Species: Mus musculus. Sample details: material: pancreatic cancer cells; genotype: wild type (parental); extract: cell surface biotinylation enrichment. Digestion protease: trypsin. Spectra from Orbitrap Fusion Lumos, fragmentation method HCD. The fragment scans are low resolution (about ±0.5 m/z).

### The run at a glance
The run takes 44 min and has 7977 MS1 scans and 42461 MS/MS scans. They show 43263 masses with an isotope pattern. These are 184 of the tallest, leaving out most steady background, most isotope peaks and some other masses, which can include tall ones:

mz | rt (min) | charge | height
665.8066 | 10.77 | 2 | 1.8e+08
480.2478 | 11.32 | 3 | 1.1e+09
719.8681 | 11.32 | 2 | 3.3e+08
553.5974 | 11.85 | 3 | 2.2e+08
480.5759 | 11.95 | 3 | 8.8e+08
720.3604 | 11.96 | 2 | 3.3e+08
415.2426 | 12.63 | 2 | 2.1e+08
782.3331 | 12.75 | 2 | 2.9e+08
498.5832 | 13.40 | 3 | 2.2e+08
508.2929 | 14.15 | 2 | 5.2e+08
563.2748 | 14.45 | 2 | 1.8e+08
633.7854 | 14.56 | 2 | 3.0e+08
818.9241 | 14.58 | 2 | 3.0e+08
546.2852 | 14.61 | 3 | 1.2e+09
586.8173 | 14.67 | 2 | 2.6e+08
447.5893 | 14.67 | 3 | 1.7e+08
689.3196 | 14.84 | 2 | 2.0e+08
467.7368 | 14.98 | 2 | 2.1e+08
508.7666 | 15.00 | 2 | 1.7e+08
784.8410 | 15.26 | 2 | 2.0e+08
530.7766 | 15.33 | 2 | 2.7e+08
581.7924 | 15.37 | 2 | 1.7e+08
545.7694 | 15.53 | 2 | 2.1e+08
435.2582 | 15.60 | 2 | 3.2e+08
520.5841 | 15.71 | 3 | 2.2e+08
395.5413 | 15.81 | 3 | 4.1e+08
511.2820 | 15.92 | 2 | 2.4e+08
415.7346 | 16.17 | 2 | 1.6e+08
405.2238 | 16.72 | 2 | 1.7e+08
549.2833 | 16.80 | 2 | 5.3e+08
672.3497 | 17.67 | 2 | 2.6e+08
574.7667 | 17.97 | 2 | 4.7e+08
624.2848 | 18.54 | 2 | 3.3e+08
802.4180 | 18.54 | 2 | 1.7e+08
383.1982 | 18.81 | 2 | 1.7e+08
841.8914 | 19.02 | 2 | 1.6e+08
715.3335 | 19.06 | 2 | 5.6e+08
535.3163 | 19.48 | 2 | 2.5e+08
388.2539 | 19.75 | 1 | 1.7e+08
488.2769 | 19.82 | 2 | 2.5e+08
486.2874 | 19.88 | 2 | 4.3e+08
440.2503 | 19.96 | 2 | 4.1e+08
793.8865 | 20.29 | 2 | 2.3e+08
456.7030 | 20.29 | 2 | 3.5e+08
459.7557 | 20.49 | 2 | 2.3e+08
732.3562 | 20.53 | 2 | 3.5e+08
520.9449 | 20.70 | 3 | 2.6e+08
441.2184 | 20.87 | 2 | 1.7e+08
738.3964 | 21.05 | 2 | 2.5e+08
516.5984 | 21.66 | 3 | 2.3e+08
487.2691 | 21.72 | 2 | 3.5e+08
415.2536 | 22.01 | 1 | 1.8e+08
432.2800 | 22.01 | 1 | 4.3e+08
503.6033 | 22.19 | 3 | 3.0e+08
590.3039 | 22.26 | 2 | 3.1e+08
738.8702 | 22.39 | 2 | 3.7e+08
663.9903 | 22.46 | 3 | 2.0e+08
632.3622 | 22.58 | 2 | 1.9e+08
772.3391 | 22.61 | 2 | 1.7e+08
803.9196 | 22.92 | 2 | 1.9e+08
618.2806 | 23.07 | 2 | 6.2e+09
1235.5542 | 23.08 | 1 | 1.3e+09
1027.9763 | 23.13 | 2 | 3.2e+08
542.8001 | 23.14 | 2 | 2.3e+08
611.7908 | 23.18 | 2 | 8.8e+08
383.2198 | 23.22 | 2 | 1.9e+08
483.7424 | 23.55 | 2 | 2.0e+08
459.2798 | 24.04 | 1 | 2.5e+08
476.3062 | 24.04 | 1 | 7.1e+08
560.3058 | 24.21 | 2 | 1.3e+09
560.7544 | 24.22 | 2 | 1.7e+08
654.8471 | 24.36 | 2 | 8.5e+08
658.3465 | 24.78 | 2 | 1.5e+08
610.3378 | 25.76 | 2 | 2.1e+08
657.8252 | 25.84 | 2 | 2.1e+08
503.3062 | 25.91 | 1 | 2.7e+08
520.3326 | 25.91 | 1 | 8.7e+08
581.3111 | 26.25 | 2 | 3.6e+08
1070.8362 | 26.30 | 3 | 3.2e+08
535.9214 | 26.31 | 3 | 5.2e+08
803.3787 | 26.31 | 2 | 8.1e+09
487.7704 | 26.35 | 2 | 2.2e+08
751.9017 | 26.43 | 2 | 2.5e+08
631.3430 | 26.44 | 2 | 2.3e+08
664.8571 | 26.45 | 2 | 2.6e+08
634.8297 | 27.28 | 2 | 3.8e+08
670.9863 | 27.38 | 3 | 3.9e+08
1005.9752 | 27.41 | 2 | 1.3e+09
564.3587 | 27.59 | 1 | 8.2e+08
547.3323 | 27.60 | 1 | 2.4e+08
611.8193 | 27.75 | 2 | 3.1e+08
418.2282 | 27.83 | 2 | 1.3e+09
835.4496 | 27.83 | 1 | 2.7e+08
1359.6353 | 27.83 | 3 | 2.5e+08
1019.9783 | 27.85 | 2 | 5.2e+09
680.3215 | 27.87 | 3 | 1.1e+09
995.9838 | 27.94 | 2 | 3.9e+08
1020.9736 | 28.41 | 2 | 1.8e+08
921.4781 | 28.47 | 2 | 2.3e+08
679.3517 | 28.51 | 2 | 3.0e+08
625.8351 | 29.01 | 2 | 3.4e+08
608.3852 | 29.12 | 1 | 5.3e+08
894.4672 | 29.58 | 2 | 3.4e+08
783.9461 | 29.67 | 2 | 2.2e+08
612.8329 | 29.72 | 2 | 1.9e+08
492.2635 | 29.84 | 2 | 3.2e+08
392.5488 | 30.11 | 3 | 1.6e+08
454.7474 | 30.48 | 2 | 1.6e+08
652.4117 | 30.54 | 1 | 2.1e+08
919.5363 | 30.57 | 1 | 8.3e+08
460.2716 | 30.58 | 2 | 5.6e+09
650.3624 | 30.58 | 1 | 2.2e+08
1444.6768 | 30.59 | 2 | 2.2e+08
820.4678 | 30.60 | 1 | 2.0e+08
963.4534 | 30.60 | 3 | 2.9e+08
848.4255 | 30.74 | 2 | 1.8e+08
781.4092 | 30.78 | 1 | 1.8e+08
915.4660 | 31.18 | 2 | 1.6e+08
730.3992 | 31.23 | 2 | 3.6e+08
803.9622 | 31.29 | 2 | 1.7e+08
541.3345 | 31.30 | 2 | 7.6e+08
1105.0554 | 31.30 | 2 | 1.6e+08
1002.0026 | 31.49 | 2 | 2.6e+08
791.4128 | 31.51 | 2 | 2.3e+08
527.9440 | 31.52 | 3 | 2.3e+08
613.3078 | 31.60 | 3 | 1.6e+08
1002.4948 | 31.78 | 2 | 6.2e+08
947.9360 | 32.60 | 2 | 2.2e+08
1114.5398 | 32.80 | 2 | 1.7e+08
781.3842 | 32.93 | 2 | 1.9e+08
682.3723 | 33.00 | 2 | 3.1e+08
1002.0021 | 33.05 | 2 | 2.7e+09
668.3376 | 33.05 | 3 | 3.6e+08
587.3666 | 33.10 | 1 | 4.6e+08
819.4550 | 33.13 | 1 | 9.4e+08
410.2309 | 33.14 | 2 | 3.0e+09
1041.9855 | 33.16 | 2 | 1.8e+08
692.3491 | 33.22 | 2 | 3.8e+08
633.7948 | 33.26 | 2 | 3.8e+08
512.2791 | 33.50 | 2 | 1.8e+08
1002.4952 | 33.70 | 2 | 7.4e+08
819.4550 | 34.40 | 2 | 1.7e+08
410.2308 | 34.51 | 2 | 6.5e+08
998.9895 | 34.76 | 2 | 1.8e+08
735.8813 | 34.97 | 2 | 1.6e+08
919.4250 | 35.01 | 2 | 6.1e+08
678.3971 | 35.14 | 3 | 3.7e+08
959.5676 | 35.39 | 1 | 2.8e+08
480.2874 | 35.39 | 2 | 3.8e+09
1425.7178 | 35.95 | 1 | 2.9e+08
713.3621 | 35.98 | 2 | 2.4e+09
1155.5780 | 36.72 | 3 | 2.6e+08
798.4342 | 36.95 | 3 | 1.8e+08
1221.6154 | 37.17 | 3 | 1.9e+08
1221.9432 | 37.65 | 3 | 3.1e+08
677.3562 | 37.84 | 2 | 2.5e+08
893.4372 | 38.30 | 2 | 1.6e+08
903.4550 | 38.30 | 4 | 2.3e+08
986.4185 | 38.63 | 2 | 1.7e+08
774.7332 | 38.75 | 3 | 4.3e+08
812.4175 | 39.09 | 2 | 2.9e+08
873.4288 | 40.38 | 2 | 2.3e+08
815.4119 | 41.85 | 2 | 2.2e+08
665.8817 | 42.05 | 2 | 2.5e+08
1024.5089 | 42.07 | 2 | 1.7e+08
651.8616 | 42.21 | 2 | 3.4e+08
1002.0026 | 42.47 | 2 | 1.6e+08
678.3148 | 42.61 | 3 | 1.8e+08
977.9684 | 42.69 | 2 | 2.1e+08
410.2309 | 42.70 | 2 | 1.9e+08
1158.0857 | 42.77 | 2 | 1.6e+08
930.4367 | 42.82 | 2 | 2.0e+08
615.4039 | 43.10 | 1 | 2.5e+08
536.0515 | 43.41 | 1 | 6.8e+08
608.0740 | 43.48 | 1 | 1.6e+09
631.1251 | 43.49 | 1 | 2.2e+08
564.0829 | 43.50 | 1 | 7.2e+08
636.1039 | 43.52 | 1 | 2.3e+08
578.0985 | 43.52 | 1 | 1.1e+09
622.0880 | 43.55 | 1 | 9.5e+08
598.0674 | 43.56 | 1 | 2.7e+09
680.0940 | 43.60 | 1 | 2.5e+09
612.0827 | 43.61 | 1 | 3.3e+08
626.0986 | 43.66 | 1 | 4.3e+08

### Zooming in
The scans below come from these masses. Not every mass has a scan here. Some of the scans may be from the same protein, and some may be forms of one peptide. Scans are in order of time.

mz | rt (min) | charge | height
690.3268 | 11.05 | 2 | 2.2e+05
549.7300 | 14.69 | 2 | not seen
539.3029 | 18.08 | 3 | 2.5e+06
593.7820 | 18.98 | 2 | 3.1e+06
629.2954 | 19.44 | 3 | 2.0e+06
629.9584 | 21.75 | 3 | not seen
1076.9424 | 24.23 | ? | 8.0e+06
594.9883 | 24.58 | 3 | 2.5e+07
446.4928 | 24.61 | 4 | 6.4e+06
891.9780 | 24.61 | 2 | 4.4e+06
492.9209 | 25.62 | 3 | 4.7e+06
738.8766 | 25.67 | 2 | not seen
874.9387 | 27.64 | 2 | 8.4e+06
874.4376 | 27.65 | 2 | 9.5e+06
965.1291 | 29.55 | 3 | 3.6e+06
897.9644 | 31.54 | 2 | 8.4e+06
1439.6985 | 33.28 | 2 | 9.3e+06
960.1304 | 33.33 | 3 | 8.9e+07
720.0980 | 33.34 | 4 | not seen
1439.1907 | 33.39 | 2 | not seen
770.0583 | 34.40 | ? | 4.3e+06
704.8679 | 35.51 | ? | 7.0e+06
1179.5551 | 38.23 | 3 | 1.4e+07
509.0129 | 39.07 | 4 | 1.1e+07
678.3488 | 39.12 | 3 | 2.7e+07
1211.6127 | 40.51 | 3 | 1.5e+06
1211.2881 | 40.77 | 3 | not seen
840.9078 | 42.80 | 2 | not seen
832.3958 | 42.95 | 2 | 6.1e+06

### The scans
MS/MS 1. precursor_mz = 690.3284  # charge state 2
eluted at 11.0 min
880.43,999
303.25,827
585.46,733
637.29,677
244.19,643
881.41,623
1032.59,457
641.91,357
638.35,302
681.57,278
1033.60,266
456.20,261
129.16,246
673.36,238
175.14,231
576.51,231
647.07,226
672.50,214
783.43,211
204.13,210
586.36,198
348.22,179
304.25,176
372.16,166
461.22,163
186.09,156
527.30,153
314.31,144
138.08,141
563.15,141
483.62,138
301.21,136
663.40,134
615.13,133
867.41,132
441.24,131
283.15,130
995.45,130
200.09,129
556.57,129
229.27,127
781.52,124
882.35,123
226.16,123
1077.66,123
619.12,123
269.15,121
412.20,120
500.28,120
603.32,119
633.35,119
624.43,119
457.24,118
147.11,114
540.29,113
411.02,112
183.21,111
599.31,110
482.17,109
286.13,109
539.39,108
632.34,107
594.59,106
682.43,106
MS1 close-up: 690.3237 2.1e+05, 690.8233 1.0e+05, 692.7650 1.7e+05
Labelled peaks: y1 +K at 147.11, y2 +P at 244.19, y4 +PD at 456.20, y5 +Q[Deamidated] at 585.46, y7 +PT at 783.43, y8 +P at 880.43, y9 +D at 995.45, b3 +GAA at 200.09, b5 +GG at 314.31, b7 +AD at 500.28, y2-H2O at 226.16, b7-H2O at 482.17, a4 at 229.27, a5 at 286.13, b2 or y1-H2O at 129.16, p-H2O 2+ at 681.57, y5 13C at 586.36, y8 13C at 881.41
Candidate sequences:
* GAAGGADPPTQ[Deamidated]PDPK 95%
Source protein: Tyrosine-protein kinase receptor UFO (Axl, Q00993)

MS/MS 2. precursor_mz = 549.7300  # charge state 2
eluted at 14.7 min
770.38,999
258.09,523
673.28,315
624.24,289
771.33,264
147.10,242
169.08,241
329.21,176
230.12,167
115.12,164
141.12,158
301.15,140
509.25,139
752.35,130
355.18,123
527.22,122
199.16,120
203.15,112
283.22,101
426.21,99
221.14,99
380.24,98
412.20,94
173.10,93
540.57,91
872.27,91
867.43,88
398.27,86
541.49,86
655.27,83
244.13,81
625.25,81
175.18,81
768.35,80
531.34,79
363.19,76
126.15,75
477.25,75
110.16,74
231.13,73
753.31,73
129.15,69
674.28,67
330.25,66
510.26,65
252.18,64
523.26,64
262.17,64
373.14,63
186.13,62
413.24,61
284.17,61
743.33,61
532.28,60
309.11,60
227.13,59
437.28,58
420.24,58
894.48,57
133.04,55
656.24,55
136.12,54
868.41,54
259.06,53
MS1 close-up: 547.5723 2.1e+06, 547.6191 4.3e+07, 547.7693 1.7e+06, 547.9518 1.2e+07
Labelled peaks: y2 +GA at 147.10, y3 +D at 262.17, y7 at 673.28, y8 +P at 770.38, b3 +GCP at 258.09, b4 +A at 329.21, b5 +P at 426.21, b6 +P at 523.26, y2-H2O at 129.15, y3-H2O at 244.13, y4-H2O at 373.14, y7-H2O at 655.27, y8-H2O at 752.35, a2 at 133.04, a3 at 230.12, a4 at 301.15, a5 at 398.27, p-H2O 2+ at 540.57, y7 13C at 674.28, y8 13C at 771.33
Candidate sequences:
* GCPAPPGQEDGA 99%
Source protein: Tyrosine-protein kinase receptor UFO (Axl, Q00993)

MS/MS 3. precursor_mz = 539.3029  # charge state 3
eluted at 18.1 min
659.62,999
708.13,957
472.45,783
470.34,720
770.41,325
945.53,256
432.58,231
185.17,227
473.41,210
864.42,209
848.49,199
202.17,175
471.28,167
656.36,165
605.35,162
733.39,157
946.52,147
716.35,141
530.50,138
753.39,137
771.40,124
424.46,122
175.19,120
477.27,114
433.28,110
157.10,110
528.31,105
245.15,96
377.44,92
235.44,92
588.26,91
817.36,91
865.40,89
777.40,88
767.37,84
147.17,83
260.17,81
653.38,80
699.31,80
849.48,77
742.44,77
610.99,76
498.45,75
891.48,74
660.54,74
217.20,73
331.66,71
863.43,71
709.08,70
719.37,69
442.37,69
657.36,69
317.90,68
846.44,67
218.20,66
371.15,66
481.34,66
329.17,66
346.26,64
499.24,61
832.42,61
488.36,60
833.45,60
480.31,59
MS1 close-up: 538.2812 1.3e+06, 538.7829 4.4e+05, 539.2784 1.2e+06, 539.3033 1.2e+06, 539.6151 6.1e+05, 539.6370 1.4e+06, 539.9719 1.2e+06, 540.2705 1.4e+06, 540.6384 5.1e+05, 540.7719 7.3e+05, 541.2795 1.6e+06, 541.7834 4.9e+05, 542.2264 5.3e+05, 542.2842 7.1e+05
Labelled peaks: y1 +R at 175.19, y4 +PVV at 470.34, y6 +AD at 656.36, y7 +P at 753.39, y7 2+ at 377.44, y11 2+ at 610.99, y12 2+ +P at 659.62, y13 2+ +P at 708.13, b2 +SN at 202.17, b6 at 653.38, b8 +PL at 863.43, b8 2+ at 432.58, y1-H2O at 157.10, y8-H2O at 848.49, y9-H2O at 945.53, b2-NH3 at 185.17, b5-NH3 at 480.31, b7-NH3 at 733.39, b8-NH3 at 846.44, y13 3+ or b9-NH3 2+ at 472.45, y4 13C at 471.28, y6 13C at 657.36, y9-H2O 13C at 946.52
Candidate sequences:
* SNPPTRPLPADPVVR 99%
Source protein: Disintegrin and metalloproteinase domain-containing protein 15 (Adam15, O88839)

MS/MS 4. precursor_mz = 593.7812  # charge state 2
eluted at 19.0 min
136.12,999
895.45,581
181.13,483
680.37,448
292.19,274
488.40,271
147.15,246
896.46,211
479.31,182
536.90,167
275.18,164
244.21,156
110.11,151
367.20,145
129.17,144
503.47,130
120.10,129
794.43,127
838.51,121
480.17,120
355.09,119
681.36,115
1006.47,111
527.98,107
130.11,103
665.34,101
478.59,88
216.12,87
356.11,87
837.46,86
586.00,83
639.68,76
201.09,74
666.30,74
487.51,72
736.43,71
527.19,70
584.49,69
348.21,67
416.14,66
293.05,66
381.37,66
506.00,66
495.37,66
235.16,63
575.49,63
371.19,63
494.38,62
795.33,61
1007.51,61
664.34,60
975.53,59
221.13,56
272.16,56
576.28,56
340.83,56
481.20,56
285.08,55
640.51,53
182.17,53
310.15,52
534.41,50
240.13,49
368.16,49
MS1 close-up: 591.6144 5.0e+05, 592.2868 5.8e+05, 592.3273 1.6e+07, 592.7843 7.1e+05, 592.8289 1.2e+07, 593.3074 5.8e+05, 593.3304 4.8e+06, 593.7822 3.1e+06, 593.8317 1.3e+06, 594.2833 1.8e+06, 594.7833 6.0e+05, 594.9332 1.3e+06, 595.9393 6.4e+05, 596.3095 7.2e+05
Labelled peaks: y1 +K at 147.15, y2 +Y at 310.15, y3 +G at 367.20, y6 +PCI at 680.37, y6 2+ at 340.83, y7 +N at 794.43, y8 +T at 895.45, b2 +YQ at 292.19, y1-H2O at 129.17, y9-NH3 at 1006.47, b2-NH3 at 275.18, a4 at 479.31, y3 13C at 368.16, y6 13C at 681.36, y7 13C at 795.33, y8 13C at 896.46, y9-NH3 13C at 1007.51
Candidate sequences:
* YQTNPCIGYK 99%
Source protein: Integrin beta-5 (Itgb5, O70309)

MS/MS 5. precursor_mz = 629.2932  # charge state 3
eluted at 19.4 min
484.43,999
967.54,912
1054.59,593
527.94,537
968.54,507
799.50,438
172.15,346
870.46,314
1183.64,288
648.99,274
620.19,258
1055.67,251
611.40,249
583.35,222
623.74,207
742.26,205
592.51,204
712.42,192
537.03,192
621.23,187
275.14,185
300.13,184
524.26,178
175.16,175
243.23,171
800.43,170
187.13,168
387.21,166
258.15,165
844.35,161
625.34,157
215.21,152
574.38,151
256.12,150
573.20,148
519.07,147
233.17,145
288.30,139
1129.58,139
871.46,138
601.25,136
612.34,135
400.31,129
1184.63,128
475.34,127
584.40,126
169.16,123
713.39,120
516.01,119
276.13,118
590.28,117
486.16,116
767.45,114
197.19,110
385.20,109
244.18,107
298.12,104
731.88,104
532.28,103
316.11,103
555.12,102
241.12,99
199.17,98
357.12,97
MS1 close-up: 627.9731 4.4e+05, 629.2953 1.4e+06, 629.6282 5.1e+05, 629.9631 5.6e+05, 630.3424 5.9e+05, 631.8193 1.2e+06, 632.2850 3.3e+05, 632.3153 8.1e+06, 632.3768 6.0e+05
Labelled peaks: y1 +R at 175.16, y2 +L at 288.30, y3 +V at 387.21, y4 +H at 524.26, y5 +T at 625.34, y6 +S at 712.42, y7 +S at 799.50, y7 2+ at 400.31, y8 +A at 870.46, y9 +P at 967.54, y9 2+ at 484.43, y10 +S at 1054.59, y10 2+ at 527.94, y11 +E at 1183.64, y11 2+ at 592.51, y12 2+ +I at 648.99, b2 +NG at 172.15, b3 +C at 275.14, b6 +EGE at 590.28, b6-NH3 at 573.20, y7 13C at 800.43, y8 13C at 871.46, y9 13C at 968.54, y10 13C at 1055.67, y11 13C at 1184.63
Candidate sequences:
* NGCEGEIESPASSTHVLR 99%
Source protein: Integrin beta-5 (Itgb5, O70309)

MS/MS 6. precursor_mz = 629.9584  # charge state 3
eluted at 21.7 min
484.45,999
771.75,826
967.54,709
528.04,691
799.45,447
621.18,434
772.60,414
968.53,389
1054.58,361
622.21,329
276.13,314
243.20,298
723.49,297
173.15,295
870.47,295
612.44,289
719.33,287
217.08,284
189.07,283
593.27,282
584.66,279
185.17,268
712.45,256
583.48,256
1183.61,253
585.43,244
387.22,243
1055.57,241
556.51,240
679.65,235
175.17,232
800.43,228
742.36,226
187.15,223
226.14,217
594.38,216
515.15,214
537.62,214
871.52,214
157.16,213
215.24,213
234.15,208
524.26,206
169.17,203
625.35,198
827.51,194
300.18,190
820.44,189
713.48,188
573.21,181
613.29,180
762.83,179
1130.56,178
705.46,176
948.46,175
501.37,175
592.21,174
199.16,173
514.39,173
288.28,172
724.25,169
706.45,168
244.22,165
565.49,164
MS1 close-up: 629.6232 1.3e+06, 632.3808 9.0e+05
Labelled peaks: y1 +R at 175.17, y2 +L at 288.28, y3 +V at 387.22, y4 +H at 524.26, y5 +T at 625.35, y6 +S at 712.45, y7 +S at 799.45, y8 +A at 870.47, y9 +P at 967.54, y9 2+ at 484.45, y10 +S at 1054.58, y10 2+ at 528.04, y11 +E at 1183.61, y11 2+ at 592.21, b2 +N[Deamidated]G at 173.15, b3 +C at 276.13, y1-H2O at 157.16, y11-H2O 2+ at 583.48, b6-H2O at 573.21, y9 13C at 968.53, y10 13C at 1055.57
Candidate sequences:
* N[Deamidated]GCEGEIESPASSTHVLR via the M+1 peak 90%
Source protein: Integrin beta-5 (Itgb5, O70309)

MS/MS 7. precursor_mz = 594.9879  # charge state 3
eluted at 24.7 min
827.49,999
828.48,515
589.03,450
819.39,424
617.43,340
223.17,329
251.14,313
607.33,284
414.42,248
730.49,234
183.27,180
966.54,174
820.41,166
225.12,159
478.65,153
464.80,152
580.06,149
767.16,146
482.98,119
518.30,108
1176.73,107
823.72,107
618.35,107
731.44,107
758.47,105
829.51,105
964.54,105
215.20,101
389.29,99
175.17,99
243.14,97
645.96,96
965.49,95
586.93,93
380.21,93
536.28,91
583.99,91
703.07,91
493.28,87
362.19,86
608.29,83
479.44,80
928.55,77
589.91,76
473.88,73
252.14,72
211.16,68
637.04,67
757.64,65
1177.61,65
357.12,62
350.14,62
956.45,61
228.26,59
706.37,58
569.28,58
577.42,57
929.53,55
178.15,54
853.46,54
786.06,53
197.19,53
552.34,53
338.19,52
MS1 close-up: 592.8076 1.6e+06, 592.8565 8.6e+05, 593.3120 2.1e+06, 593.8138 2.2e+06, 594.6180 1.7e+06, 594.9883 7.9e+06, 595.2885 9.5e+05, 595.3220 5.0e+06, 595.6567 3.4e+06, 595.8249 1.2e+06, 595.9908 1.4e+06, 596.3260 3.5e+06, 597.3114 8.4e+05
Labelled peaks: y1 +R at 175.17, y3 +TL at 389.29, y4 +E at 518.30, y5 +V at 617.43, y6 +I at 730.49, y7 +P at 827.49, y7 2+ at 414.42, y8 +H at 964.54, y8 2+ at 482.98, y10 +PD at 1176.73, y11 2+ +N at 645.96, y13 2+ +EI at 767.16, y14 2+ +L at 823.72, b2 +HL at 251.14, b3 +E at 380.21, b4 +I at 493.28, b5 +N at 607.33, b7 +PD at 819.39, b8 +H at 956.45, b8 2+ at 478.65, b10 2+ +PI at 583.99, y8-H2O 2+ at 473.88, y10-H2O 2+ at 580.06, y11-H2O 2+ at 637.04, b3-H2O at 362.19, a2 at 223.17, b5 13C at 608.29, y5 13C at 618.35, y6 13C at 731.44, b7 13C at 820.41, y7 13C at 828.48, y10 13C at 1177.61
Candidate sequences:
* HLEINPDHPIVETLR 99%
Source protein: Heat shock protein HSP 90-beta (Hsp90ab1, P11499)

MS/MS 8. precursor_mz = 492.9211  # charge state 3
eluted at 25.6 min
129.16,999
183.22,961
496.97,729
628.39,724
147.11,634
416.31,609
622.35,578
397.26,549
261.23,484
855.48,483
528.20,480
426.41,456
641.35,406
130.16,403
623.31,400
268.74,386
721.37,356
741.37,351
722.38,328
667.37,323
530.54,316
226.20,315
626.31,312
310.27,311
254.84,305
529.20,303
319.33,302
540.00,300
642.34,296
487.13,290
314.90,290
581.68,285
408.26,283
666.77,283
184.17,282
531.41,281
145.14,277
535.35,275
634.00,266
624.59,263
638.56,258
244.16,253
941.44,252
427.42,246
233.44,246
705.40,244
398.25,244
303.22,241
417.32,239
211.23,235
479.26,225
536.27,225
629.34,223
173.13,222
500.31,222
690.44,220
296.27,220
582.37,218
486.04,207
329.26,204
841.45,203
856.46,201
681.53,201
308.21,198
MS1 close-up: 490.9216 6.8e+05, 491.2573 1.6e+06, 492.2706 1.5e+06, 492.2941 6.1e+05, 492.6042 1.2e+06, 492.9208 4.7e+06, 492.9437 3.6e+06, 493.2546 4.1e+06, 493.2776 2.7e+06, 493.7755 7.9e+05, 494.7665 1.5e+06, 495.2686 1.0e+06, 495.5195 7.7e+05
Labelled peaks: y1 +K at 147.11, y2 +N at 261.23, y3 +F at 408.26, y4 +A at 479.26, y5 +F at 626.31, y6 +D at 741.37, y8 +TV at 941.44, y9 2+ +H at 540.00, y11 2+ +ST at 634.00, y12 2+ +I at 690.44, b2 +PI at 211.23, b5 2+ +STH at 268.74, b6 2+ +T at 319.33, b8 2+ +VD at 426.41, b10 2+ +FA at 535.35, y1-H2O at 129.16, y2-NH3 at 244.16, y12-H2O 2+ at 681.53, a2 at 183.22, p-H2O 3+ at 487.13
Candidate sequences:
* PISTHTVDFAFNK 99%
Source protein: Integrin beta-5 (Itgb5, O70309)

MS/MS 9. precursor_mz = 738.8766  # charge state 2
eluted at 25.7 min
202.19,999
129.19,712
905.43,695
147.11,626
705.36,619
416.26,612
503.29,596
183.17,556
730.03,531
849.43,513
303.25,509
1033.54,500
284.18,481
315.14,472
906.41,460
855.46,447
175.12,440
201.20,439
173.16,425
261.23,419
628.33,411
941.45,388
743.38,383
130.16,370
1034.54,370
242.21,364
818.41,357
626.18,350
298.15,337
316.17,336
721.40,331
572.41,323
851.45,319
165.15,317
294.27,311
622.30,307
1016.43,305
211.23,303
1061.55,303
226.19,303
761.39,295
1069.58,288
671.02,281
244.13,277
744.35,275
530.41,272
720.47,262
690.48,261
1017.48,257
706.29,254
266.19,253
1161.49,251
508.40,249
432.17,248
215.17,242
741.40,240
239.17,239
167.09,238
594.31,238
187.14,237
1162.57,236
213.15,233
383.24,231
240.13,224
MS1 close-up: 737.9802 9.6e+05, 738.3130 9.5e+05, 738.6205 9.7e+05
The same neutral mass as scan 8, at another charge and at about the same time. The peaks in common include that scan's b2, y1, y2, y5, y6, y8 and y12 2+.
Labelled peaks: y1 +K at 147.11, y2 +N at 261.23, y5 +FAF at 626.18, y6 +D at 741.40, y8 +TV at 941.45, y12 2+ at 690.48, b2 +PI at 211.23, b3 +S at 298.15, b8 at 851.45, b10 +FA at 1069.58, y1-H2O at 129.19, y2-NH3 at 244.13, y10-H2O at 1161.49, a2 at 183.17, a5 at 508.40, p-H2O 2+ at 730.03
Candidate sequences:
* PISTHTVDFAFNK 99%
Source protein: Integrin beta-5 (Itgb5, O70309)

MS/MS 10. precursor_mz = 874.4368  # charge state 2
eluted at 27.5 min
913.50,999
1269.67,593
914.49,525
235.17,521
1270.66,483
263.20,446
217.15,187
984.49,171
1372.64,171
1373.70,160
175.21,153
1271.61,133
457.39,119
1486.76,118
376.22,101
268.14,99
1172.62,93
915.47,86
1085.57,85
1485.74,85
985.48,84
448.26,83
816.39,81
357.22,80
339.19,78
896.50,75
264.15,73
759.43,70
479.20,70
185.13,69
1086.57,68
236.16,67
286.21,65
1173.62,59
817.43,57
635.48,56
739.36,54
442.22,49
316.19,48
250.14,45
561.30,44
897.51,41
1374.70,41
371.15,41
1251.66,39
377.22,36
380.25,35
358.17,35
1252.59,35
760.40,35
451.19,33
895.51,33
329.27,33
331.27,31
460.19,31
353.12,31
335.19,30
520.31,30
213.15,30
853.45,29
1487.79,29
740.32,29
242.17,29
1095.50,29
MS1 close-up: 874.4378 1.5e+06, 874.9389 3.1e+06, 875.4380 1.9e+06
Labelled peaks: y1 +R at 175.21, y4 +SAD at 448.26, y5 +L at 561.30, y7 +PT at 759.43, y8 +G at 816.39, y9 +P at 913.50, y9 2+ at 457.39, y10 +A at 984.49, y11 +T at 1085.57, y12 +S at 1172.62, y13 +P at 1269.67, y14 +C at 1372.64, y15 +L at 1485.74, b2 +YV at 263.20, b3 +L at 376.22, b4 +C at 479.20, b11 at 1086.57, y9-H2O at 895.51, y9-NH3 at 896.50, y13-H2O at 1251.66, a2 at 235.17, a4 at 451.19, b3 13C at 377.22, y7 13C at 760.40, y9-NH3 13C at 897.51, y9 13C at 914.49, y10 13C at 985.48, y12 13C at 1173.62, y13 13C at 1270.66, y14 13C at 1373.70
Candidate sequences:
* YVLCPSTAPGPTLSADR 99%
Source protein: Tyrosine-protein kinase receptor UFO (Axl, Q00993)

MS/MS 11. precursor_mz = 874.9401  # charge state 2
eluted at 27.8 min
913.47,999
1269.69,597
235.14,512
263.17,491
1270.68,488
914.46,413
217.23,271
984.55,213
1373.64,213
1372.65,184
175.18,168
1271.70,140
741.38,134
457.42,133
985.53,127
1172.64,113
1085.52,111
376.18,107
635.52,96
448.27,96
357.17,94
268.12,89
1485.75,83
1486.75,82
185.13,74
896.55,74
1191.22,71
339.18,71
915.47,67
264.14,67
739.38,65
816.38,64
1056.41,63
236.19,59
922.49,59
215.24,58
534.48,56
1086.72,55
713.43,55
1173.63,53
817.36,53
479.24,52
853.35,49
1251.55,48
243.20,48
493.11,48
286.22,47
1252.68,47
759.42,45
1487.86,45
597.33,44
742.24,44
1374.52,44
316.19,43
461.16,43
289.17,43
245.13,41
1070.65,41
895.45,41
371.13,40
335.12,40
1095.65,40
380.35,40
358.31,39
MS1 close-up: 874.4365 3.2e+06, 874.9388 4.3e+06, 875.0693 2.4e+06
Labelled peaks: y1 +R at 175.18, y4 +SAD at 448.27, y7 +PTL at 759.42, y8 +G at 816.38, y9 +P at 913.47, y9 2+ at 457.42, y10 +A at 984.55, y11 +T at 1085.52, y12 +S at 1172.64, y13 +P at 1269.69, y13 2+ at 635.52, y14 +C at 1372.65, y15 +L at 1485.75, b2 +YV at 263.17, b3 +L at 376.18, b4 +C at 479.24, y7-H2O at 741.38, y9-H2O at 895.45, y9-NH3 at 896.55, b2-H2O at 245.13, b4-H2O at 461.16, a2 at 235.14, y7-H2O 13C at 742.24, y9 13C at 914.46, y10 13C at 985.53, y11 13C at 1086.72, y12 13C at 1173.63, y13 13C at 1270.68, y15 13C at 1486.75
Candidate sequences:
* YVLCPSTAPGPTLSADR via the M+1 peak 99%
Source protein: Tyrosine-protein kinase receptor UFO (Axl, Q00993)

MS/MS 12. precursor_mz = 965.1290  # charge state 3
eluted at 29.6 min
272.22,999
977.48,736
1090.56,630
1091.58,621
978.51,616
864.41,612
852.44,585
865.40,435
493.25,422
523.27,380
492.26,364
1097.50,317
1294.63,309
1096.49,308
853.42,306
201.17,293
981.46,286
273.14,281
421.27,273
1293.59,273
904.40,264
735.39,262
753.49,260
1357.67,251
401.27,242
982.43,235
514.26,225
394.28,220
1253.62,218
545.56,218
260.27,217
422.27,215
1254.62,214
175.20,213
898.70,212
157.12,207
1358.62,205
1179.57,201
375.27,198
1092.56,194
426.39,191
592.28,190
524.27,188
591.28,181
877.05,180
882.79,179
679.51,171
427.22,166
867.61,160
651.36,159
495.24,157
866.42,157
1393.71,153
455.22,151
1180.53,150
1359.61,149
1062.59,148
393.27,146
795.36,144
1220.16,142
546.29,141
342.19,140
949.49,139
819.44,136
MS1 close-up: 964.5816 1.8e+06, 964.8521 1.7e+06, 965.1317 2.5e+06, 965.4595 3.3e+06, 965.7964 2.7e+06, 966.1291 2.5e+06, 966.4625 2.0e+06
Labelled peaks: y1 +R at 175.20, y2 +P at 272.22, y3 +E at 401.27, y3 2+ at 201.17, y4 +L at 514.26, y5 +H at 651.36, y7 +GS at 795.36, y8 +G at 852.44, y9 +E at 981.46, y10 +D at 1096.49, y12 +NM[Oxidation] at 1357.67, y12 2+ at 679.51, a2 or y1-H2O at 157.12, y8 13C at 853.42, y12 13C at 1358.62
Candidate sequences:
* ALPPAQEPDEILYVNM[Oxidation]DEGGSHLEPR 90%
Source protein: Tyrosine-protein kinase receptor UFO (Axl, Q00993)

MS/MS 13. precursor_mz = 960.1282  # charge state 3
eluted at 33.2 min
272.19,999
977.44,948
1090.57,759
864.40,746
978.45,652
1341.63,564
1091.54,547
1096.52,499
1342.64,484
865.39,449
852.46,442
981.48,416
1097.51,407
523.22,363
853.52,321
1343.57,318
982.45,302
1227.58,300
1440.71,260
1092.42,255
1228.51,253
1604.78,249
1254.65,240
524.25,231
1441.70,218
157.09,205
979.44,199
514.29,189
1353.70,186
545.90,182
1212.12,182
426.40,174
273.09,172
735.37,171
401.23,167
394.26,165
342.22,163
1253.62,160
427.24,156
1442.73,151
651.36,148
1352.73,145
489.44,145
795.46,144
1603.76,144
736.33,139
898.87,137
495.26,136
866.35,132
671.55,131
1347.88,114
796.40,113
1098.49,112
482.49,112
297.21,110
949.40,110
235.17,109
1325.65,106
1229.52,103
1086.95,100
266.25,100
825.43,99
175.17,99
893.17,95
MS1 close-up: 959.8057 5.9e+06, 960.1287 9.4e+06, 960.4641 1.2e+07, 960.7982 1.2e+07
Labelled peaks: y1 +R at 175.17, y2 +P at 272.19, y3 +E at 401.23, y4 +L at 514.29, y5 +H at 651.36, y7 +GS at 795.46, y8 +G at 852.46, y9 +E at 981.48, y10 +D at 1096.52, y11 +M at 1227.58, y12 +N at 1341.63, y12 2+ at 671.55, y13 +V at 1440.71, y14 +Y at 1603.76, b17 2+ at 949.40, y1-H2O or a2 at 157.09, y9 13C at 982.45, y10 13C at 1097.51, y11 13C at 1228.51, y12 13C at 1342.64, y13 13C at 1441.70
Candidate sequences:
* ALPPAQEPDEILYVNMDEGGSHLEPR via the M+1 peak 65%
* ALPPAQEPDEILYVN[Deamidated]MDEGGSHLEPR 10%
* ALPPAQ[Deamidated]EPDEILYVNMDEGGSHLEPR 5%
Source protein: Tyrosine-protein kinase receptor UFO (Axl, Q00993)

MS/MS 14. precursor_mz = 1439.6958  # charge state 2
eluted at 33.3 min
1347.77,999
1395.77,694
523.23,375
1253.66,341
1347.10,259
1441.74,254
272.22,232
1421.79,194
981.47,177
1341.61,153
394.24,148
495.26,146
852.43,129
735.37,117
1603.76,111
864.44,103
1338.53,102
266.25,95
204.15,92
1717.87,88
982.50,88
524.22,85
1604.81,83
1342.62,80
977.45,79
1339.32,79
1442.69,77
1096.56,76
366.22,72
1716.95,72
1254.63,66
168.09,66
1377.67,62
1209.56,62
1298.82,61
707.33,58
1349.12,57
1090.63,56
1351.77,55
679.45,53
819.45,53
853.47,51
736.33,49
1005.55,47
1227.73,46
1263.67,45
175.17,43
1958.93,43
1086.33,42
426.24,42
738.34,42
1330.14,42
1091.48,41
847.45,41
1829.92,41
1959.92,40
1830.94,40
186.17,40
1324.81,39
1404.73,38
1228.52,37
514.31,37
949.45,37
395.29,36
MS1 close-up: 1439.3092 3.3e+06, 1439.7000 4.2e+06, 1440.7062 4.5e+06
Labelled peaks: y1 +R at 175.17, y2 +P at 272.22, y4 +LE at 514.31, y6 +SH at 738.34, y8 +GG at 852.43, y9 +E at 981.47, y10 +D at 1096.56, y11 +M at 1227.73, y12 +N at 1341.61, y14 +YV at 1603.76, y15 +L at 1716.95, y16 +I at 1829.92, y17 +E at 1958.93, y19 2+ +PD at 1086.33, y23 2+ at 1298.82, y24 2+ +P at 1347.10, b7 at 707.33, y11-H2O at 1209.56, b2-NH3 at 168.09, a7 at 679.45, y8 13C at 853.47, y9 13C at 982.50, y12 13C at 1342.62, y14 13C at 1604.81, y15 13C at 1717.87, y16 13C at 1830.94, y17 13C at 1959.92
Candidate sequences:
* ALPPAQEPDEILYVNMDEGGSHLEPR via the M+1 peak 95%
Source protein: Tyrosine-protein kinase receptor UFO (Axl, Q00993)

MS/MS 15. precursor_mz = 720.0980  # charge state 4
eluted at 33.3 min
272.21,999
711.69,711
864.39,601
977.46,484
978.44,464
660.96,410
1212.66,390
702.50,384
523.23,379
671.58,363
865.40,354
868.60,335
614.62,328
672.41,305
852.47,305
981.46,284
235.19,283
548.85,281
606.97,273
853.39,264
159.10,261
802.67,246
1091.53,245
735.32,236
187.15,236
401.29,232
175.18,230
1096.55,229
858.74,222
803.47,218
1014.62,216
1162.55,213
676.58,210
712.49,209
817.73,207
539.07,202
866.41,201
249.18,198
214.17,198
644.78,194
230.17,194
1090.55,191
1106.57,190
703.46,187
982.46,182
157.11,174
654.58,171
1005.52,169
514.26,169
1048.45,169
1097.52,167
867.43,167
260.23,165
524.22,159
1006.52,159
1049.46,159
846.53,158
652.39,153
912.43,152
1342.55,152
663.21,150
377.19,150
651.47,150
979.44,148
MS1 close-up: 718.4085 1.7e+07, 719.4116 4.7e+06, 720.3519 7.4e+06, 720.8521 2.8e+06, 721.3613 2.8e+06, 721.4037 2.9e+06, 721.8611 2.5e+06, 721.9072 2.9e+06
Relative to scan 12, this peptide measures about 16.00 Da lighter. The peaks in common include that scan's y1, y2, y3, y4, y5, y8, y9 and y10. Moved by the same mass, divided by the ion's charge: scan 12's y12 2+ to 671.58.
Labelled peaks: y1 +R at 175.18, y2 +P at 272.21, y3 +E at 401.29, y4 +L at 514.26, y5 +H at 651.47, y8 +GGS at 852.47, y9 +E at 981.46, y10 +D at 1096.55, y10 2+ at 548.85, y11 2+ +M at 614.62, y12 2+ +N at 671.58, y14 2+ +YV at 802.67, b10 at 1048.45, a2 or y1-H2O at 157.11, y9 13C at 982.46, y10 13C at 1097.52
Candidate sequences:
* ALPPAQEPDEILYVNMDEGGSHLEPR 99%
Source protein: Tyrosine-protein kinase receptor UFO (Axl, Q00993)

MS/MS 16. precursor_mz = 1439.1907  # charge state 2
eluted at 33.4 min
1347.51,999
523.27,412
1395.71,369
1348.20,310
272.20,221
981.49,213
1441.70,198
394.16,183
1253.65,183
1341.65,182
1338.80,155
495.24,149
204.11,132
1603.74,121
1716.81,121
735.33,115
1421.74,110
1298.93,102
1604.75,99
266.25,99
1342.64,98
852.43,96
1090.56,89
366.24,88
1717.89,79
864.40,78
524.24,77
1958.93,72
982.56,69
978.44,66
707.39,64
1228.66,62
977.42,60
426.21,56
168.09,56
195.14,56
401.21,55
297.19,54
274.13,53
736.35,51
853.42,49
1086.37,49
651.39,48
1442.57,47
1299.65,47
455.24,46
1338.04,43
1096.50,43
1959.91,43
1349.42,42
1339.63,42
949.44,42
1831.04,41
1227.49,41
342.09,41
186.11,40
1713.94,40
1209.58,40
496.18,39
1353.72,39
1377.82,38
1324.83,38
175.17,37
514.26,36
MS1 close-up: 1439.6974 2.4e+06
Same neutral mass as scan 15, in a different charge state and at about the same time. Shared peaks include scan 15's y1, y2, y3, y4, y5, y8, y9 and y10.
Labelled peaks: y1 +R at 175.17, y2 +P at 272.20, y3 +E at 401.21, y4 +L at 514.26, y5 +H at 651.39, y8 +GGS at 852.43, y9 +E at 981.49, y10 +D at 1096.50, y11 +M at 1227.49, y12 +N at 1341.65, y14 +YV at 1603.74, y15 +L at 1716.81, y17 +EI at 1958.93, y23 2+ at 1298.93, y24 2+ +P at 1347.51, b7 at 707.39, y11-H2O at 1209.58, b2-NH3 at 168.09, y8 13C at 853.42, y9 13C at 982.56, y12 13C at 1342.64, y14 13C at 1604.75, y15 13C at 1717.89, y17 13C at 1959.91
Candidate sequences:
* ALPPAQEPDEILYVNMDEGGSHLEPR 99%
Source protein: Tyrosine-protein kinase receptor UFO (Axl, Q00993)

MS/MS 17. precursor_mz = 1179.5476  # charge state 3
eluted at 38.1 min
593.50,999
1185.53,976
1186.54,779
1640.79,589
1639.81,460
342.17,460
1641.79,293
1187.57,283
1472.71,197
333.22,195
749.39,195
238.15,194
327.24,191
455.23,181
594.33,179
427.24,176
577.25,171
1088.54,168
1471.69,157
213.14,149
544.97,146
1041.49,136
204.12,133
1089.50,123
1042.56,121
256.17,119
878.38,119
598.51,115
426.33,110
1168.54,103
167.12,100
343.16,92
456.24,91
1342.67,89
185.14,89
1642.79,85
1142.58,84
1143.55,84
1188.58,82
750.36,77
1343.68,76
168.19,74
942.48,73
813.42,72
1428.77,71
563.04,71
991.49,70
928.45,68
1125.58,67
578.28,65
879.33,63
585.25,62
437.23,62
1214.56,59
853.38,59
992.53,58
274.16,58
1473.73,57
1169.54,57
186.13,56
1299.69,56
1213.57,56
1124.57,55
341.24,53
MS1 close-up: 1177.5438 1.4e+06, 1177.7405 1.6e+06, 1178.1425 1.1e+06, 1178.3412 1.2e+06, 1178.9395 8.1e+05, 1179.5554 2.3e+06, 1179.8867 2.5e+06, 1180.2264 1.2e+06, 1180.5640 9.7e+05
Labelled peaks: nothing assigned
Candidate sequences: no reliable match

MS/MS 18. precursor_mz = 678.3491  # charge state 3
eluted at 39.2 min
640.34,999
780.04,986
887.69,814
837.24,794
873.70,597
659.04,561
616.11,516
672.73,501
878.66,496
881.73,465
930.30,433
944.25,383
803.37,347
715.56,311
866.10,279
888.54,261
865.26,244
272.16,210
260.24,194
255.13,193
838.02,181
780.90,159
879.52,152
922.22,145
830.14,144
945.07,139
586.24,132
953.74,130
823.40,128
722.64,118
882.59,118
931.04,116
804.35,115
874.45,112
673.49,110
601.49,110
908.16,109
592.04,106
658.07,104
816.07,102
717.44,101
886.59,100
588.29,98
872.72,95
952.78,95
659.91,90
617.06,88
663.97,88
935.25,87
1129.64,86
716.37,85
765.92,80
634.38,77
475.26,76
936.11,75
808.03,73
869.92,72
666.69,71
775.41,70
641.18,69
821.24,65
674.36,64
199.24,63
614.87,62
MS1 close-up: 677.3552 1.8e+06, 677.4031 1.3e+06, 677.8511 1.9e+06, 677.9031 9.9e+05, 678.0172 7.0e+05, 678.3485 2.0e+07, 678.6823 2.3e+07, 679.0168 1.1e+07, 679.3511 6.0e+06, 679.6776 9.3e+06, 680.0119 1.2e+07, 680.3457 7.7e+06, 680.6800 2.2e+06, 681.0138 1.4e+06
Labelled peaks: y2 +LK at 260.24, y4 +NT at 475.26, y6 +LE at 717.44, y10 2+ at 616.11, y15 2+ at 881.73, y15 3+ at 588.29, y16 3+ +R at 640.34, b2 +DR at 272.16, b7 at 803.37, b10 2+ +LRE at 601.49, b11 2+ +D at 659.04, b12 2+ +L at 715.56, b13 2+ +E at 780.04, b14 2+ +N at 837.24, b15 2+ +T at 887.69, b16 2+ +L at 944.25, b2-NH3 at 255.13, b15-H2O 2+ at 878.66, a7 at 775.41, p-H2O 3+ at 672.73, b7 13C at 804.35
Candidate sequences:
* DRPSFAELREDLENTLK 99%
Source protein: Tyrosine-protein kinase receptor UFO (Axl, Q00993)

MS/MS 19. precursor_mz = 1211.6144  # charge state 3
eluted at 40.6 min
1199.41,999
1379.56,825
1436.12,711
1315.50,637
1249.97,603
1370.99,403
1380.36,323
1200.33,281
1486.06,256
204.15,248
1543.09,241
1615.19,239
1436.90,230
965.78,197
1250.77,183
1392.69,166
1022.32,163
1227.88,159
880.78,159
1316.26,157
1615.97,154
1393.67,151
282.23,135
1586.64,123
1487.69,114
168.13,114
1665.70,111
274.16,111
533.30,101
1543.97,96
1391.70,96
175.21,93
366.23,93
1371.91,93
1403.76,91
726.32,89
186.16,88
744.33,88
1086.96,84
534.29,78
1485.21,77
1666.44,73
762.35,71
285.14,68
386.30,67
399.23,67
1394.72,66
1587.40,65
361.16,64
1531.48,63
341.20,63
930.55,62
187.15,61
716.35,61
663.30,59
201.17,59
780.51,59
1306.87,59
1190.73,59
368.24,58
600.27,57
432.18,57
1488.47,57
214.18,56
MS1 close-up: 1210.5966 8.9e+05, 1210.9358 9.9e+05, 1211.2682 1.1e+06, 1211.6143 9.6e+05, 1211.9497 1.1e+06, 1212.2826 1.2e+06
Labelled peaks: y1 +R at 175.21, y2 +V at 274.16, y16 2+ at 930.55, y17 2+ +A at 965.78, y18 2+ +I at 1022.32, y19 2+ +E at 1086.96, y21 2+ +PQ at 1199.41, y22 2+ +T at 1249.97, y24 2+ +QM at 1379.56, y25 2+ +I at 1436.12, y26 2+ +V at 1486.06, y28 2+ +SD at 1586.64, y29 2+ +G at 1615.19, y30 2+ +T at 1665.70, b8 at 663.30, b9 +V at 762.35, y21-H2O 2+ at 1190.73, y23-H2O 2+ at 1306.87, b3-H2O at 214.18, b4-H2O at 285.14, b9-H2O at 744.33, a3 at 204.15, y23 2+ or b14-NH3 at 1315.50, b27 2+ or y24-H2O 2+ at 1370.99
Candidate sequences:
* GSSATGSDVIQMTPQEIAVSLRPGEQTTFQLQ[Deamidated]VR 35%
* GSSATGSDVIQMTPQEIAVSLRPGEQ[Deamidated]TTFQLQVR 25%
* GSSATGSDVIQMTPQEIAVSLRPGEQTTFQ[Deamidated]LQVR 20%
Localization is not certain.
Source protein: Integrin beta-5 (Itgb5, O70309)

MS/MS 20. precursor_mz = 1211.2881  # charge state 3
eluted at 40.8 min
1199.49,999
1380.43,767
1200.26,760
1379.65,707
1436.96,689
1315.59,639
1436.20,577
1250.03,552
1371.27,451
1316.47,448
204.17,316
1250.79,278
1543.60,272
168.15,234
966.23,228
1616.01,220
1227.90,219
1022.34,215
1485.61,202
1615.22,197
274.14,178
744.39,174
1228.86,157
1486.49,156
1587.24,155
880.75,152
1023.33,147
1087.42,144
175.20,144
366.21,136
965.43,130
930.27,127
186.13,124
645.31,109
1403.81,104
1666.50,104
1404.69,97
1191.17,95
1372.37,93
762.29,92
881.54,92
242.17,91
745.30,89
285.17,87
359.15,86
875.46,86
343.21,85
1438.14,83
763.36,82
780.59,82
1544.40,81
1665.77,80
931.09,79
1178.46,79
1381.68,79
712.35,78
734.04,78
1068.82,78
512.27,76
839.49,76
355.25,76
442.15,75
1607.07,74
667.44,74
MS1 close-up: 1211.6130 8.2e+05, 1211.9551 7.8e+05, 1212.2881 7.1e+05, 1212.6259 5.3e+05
Labelled peaks: y1 +R at 175.20, y2 +V at 274.14, y12 at 1403.81, y13 2+ +R at 780.59, y15 2+ +SL at 880.75, y16 2+ +V at 930.27, y17 2+ +A at 965.43, y18 2+ +I at 1022.34, y21 2+ +PQE at 1199.49, y22 2+ +T at 1250.03, y24 2+ +QM at 1379.65, y25 2+ +I at 1436.20, y26 2+ +V at 1485.61, y29 2+ +GSD at 1615.22, y30 2+ +T at 1665.77, b9 at 762.29, b10 +I at 875.46, b27 2+ at 1371.27, b31 2+ at 1616.01, b4-H2O at 285.17, b8-H2O at 645.31, b9-H2O at 744.39, a3 at 204.17, y23 2+ or b14-NH3 at 1315.59, b9-H2O 13C at 745.30, y12 13C at 1404.69
Candidate sequences:
* GSSATGSDVIQMTPQEIAVSLRPGEQTTFQLQVR 99%
Source protein: Integrin beta-5 (Itgb5, O70309)

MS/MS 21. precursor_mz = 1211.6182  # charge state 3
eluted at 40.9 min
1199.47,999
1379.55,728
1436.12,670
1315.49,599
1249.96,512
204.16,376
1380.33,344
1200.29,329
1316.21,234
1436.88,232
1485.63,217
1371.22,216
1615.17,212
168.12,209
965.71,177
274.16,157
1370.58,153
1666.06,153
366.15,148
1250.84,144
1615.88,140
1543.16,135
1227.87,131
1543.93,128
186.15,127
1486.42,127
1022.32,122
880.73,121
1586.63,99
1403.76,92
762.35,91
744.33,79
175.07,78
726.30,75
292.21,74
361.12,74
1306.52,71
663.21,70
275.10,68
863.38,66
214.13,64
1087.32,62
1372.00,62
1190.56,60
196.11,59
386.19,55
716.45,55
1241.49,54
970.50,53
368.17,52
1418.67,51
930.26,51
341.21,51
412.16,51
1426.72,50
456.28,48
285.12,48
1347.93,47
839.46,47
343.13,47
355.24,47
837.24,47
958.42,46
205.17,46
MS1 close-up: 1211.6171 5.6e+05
Labelled peaks: y1 +R at 175.07, y2 +V at 274.16, y18 2+ at 1022.32, y19 2+ +E at 1087.32, y21 2+ +PQ at 1199.47, y22 2+ +T at 1249.96, y24 2+ +QM at 1379.55, y25 2+ +I at 1436.12, y26 2+ +V at 1485.63, y27 2+ +D at 1543.16, y28 2+ +S at 1586.63, y29 2+ +G at 1615.17, y30 2+ +T at 1666.06, b8 at 663.21, b9 +V at 762.35, b3-H2O at 214.13, b4-H2O at 285.12, b9-H2O at 744.33, a3 at 204.16, y23 2+ or b14-NH3 at 1315.49
Candidate sequences:
* GSSATGSDVIQMTPQEIAVSLRPGEQTTFQLQ[Deamidated]VR 45%
* GSSATGSDVIQMTPQEIAVSLRPGEQTTFQ[Deamidated]LQVR 20%
* GSSATGSDVIQMTPQEIAVSLRPGEQ[Deamidated]TTFQLQVR 15%
Localization is not certain.
Source protein: Integrin beta-5 (Itgb5, O70309), if the peptide is right

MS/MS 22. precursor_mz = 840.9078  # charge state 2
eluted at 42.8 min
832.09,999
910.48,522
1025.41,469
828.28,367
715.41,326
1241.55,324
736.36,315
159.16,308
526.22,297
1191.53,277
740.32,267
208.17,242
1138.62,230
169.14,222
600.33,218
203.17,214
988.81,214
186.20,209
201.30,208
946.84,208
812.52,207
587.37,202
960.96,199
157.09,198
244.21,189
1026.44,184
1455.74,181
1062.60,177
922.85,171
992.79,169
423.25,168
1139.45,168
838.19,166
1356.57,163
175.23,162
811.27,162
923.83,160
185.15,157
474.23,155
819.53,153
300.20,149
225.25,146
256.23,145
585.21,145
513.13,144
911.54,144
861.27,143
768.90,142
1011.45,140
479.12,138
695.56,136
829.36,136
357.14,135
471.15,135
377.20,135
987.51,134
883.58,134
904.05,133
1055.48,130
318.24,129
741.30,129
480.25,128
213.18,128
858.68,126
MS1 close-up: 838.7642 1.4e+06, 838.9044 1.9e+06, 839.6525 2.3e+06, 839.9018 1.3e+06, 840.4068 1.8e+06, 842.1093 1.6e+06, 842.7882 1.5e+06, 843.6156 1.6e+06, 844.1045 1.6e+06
Labelled peaks: y6 at 740.32, y8 +GL at 910.48, y9 +D at 1025.41, y9 2+ at 513.13, y10 +L at 1138.62, y11 +C at 1241.55, y12 +D at 1356.57, y13 +V at 1455.74, b8 at 828.28, y1-H2O at 157.09, b5-NH3 at 526.22, b8-NH3 at 811.27, p-H2O 2+ at 832.09, y6 13C at 741.30, b8 13C at 829.36, y8 13C at 911.54, y9 13C at 1026.44, y10 13C at 1139.45
Candidate sequences:
* QPVDCLDGLYALMSR 99%
Source protein: Tyrosine-protein kinase receptor UFO (Axl, Q00993)

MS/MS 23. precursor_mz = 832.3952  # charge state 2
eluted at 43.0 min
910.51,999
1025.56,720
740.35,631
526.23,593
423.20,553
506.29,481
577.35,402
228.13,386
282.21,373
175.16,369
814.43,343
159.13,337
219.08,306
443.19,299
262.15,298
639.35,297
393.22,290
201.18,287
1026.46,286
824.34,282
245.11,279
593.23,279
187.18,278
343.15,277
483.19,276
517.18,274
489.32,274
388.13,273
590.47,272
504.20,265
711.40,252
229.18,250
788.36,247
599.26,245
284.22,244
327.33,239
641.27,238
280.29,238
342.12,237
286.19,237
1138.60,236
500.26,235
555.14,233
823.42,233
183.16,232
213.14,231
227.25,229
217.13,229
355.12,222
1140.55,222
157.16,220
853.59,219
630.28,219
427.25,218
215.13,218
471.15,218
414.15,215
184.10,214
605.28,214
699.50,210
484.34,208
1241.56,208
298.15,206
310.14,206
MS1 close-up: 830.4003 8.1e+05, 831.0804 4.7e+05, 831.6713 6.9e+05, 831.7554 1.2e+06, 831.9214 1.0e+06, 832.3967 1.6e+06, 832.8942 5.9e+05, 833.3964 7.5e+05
Compared with scan 22, the neutral mass is about 17.03 Da lighter. Shared peaks include that scan's y6, y8, y9, y10 and y11.
Labelled peaks: y1 +R at 175.16, y2 +S at 262.15, y3 +M at 393.22, y4 +L at 506.29, y5 +A at 577.35, y6 +Y at 740.35, y7 +L at 853.59, y7 2+ at 427.25, y8 +G at 910.51, y9 +D at 1025.56, y10 +L at 1138.60, y11 +C at 1241.56, b4 at 423.20, b5 +C at 526.23, b6 +L at 639.35, y1-H2O at 157.16, y2-NH3 at 245.11, y4-NH3 at 489.32, b11-H2O at 1140.55, a3 at 280.29, p-H2O 2+ at 823.42, y9 13C at 1026.46
Candidate sequences:
* [Gln->pyro-Glu]-QPVDCLDGLYALMSR 99%
Source protein: Tyrosine-protein kinase receptor UFO (Axl, Q00993)

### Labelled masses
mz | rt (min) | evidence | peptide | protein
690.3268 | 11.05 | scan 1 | GAAGGADPPTQ[Deamidated]PDPK | Axl
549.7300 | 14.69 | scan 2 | GCPAPPGQEDGA | Axl
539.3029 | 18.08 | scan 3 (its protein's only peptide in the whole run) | SNPPTRPLPADPVVR | Adam15 (rests on one peptide)
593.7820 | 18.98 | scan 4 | YQTNPCIGYK | Itgb5
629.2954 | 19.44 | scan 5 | NGCEGEIESPASSTHVLR | Itgb5
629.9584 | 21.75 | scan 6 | N[Deamidated]GCEGEIESPASSTHVLR via the M+1 peak | Itgb5
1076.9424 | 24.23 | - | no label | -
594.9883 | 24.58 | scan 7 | HLEINPDHPIVETLR | Hsp90ab1
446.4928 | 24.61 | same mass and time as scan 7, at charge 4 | HLEINPDHPIVETLR | Hsp90ab1
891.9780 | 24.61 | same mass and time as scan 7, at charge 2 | HLEINPDHPIVETLR | Hsp90ab1
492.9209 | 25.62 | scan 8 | PISTHTVDFAFNK | Itgb5
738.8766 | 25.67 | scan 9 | PISTHTVDFAFNK | Itgb5
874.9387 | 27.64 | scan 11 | YVLCPSTAPGPTLSADR via the M+1 peak | Axl
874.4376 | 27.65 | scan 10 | YVLCPSTAPGPTLSADR | Axl
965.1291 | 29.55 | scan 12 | ALPPAQEPDEILYVNM[Oxidation]DEGGSHLEPR | Axl
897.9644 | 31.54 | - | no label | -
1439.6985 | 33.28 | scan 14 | ALPPAQEPDEILYVNMDEGGSHLEPR via the M+1 peak | Axl
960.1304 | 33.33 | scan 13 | ALPPAQEPDEILYVNMDEGGSHLEPR via the M+1 peak (modification uncertain) | Axl
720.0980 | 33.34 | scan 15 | ALPPAQEPDEILYVNMDEGGSHLEPR | Axl
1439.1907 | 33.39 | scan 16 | ALPPAQEPDEILYVNMDEGGSHLEPR | Axl
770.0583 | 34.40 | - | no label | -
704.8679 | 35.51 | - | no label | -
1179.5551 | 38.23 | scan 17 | no label | -
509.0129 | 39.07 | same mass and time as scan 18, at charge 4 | DRPSFAELREDLENTLK | Axl
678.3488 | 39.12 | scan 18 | DRPSFAELREDLENTLK | Axl
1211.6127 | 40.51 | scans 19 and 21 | GSSATGSDVIQMTPQEIAVSLRPGEQTTFQLQ[Deamidated]VR (only a guess) | Itgb5, if the peptide is right
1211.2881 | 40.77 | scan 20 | GSSATGSDVIQMTPQEIAVSLRPGEQTTFQLQVR | Itgb5
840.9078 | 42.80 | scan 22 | QPVDCLDGLYALMSR | Axl
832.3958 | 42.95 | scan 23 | [Gln->pyro-Glu]-QPVDCLDGLYALMSR | Axl

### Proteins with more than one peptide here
- Scans 1, 2, 10, 11, 12, 13, 14, 15, 16, 18, 22 and 23: 6 peptides of Tyrosine-protein kinase receptor UFO (Axl, Q00993). These scans cover residues 764-778, 786-843 and 860-888 of its 888 residues.
- Scans 4, 5, 6, 8, 9, 19 and 20: 4 peptides of Integrin beta-5 (Itgb5, O70309). These scans cover residues 73-90, 98-131, 197-206 and 777-789 of its 798 residues. Scan 21 may belong here too.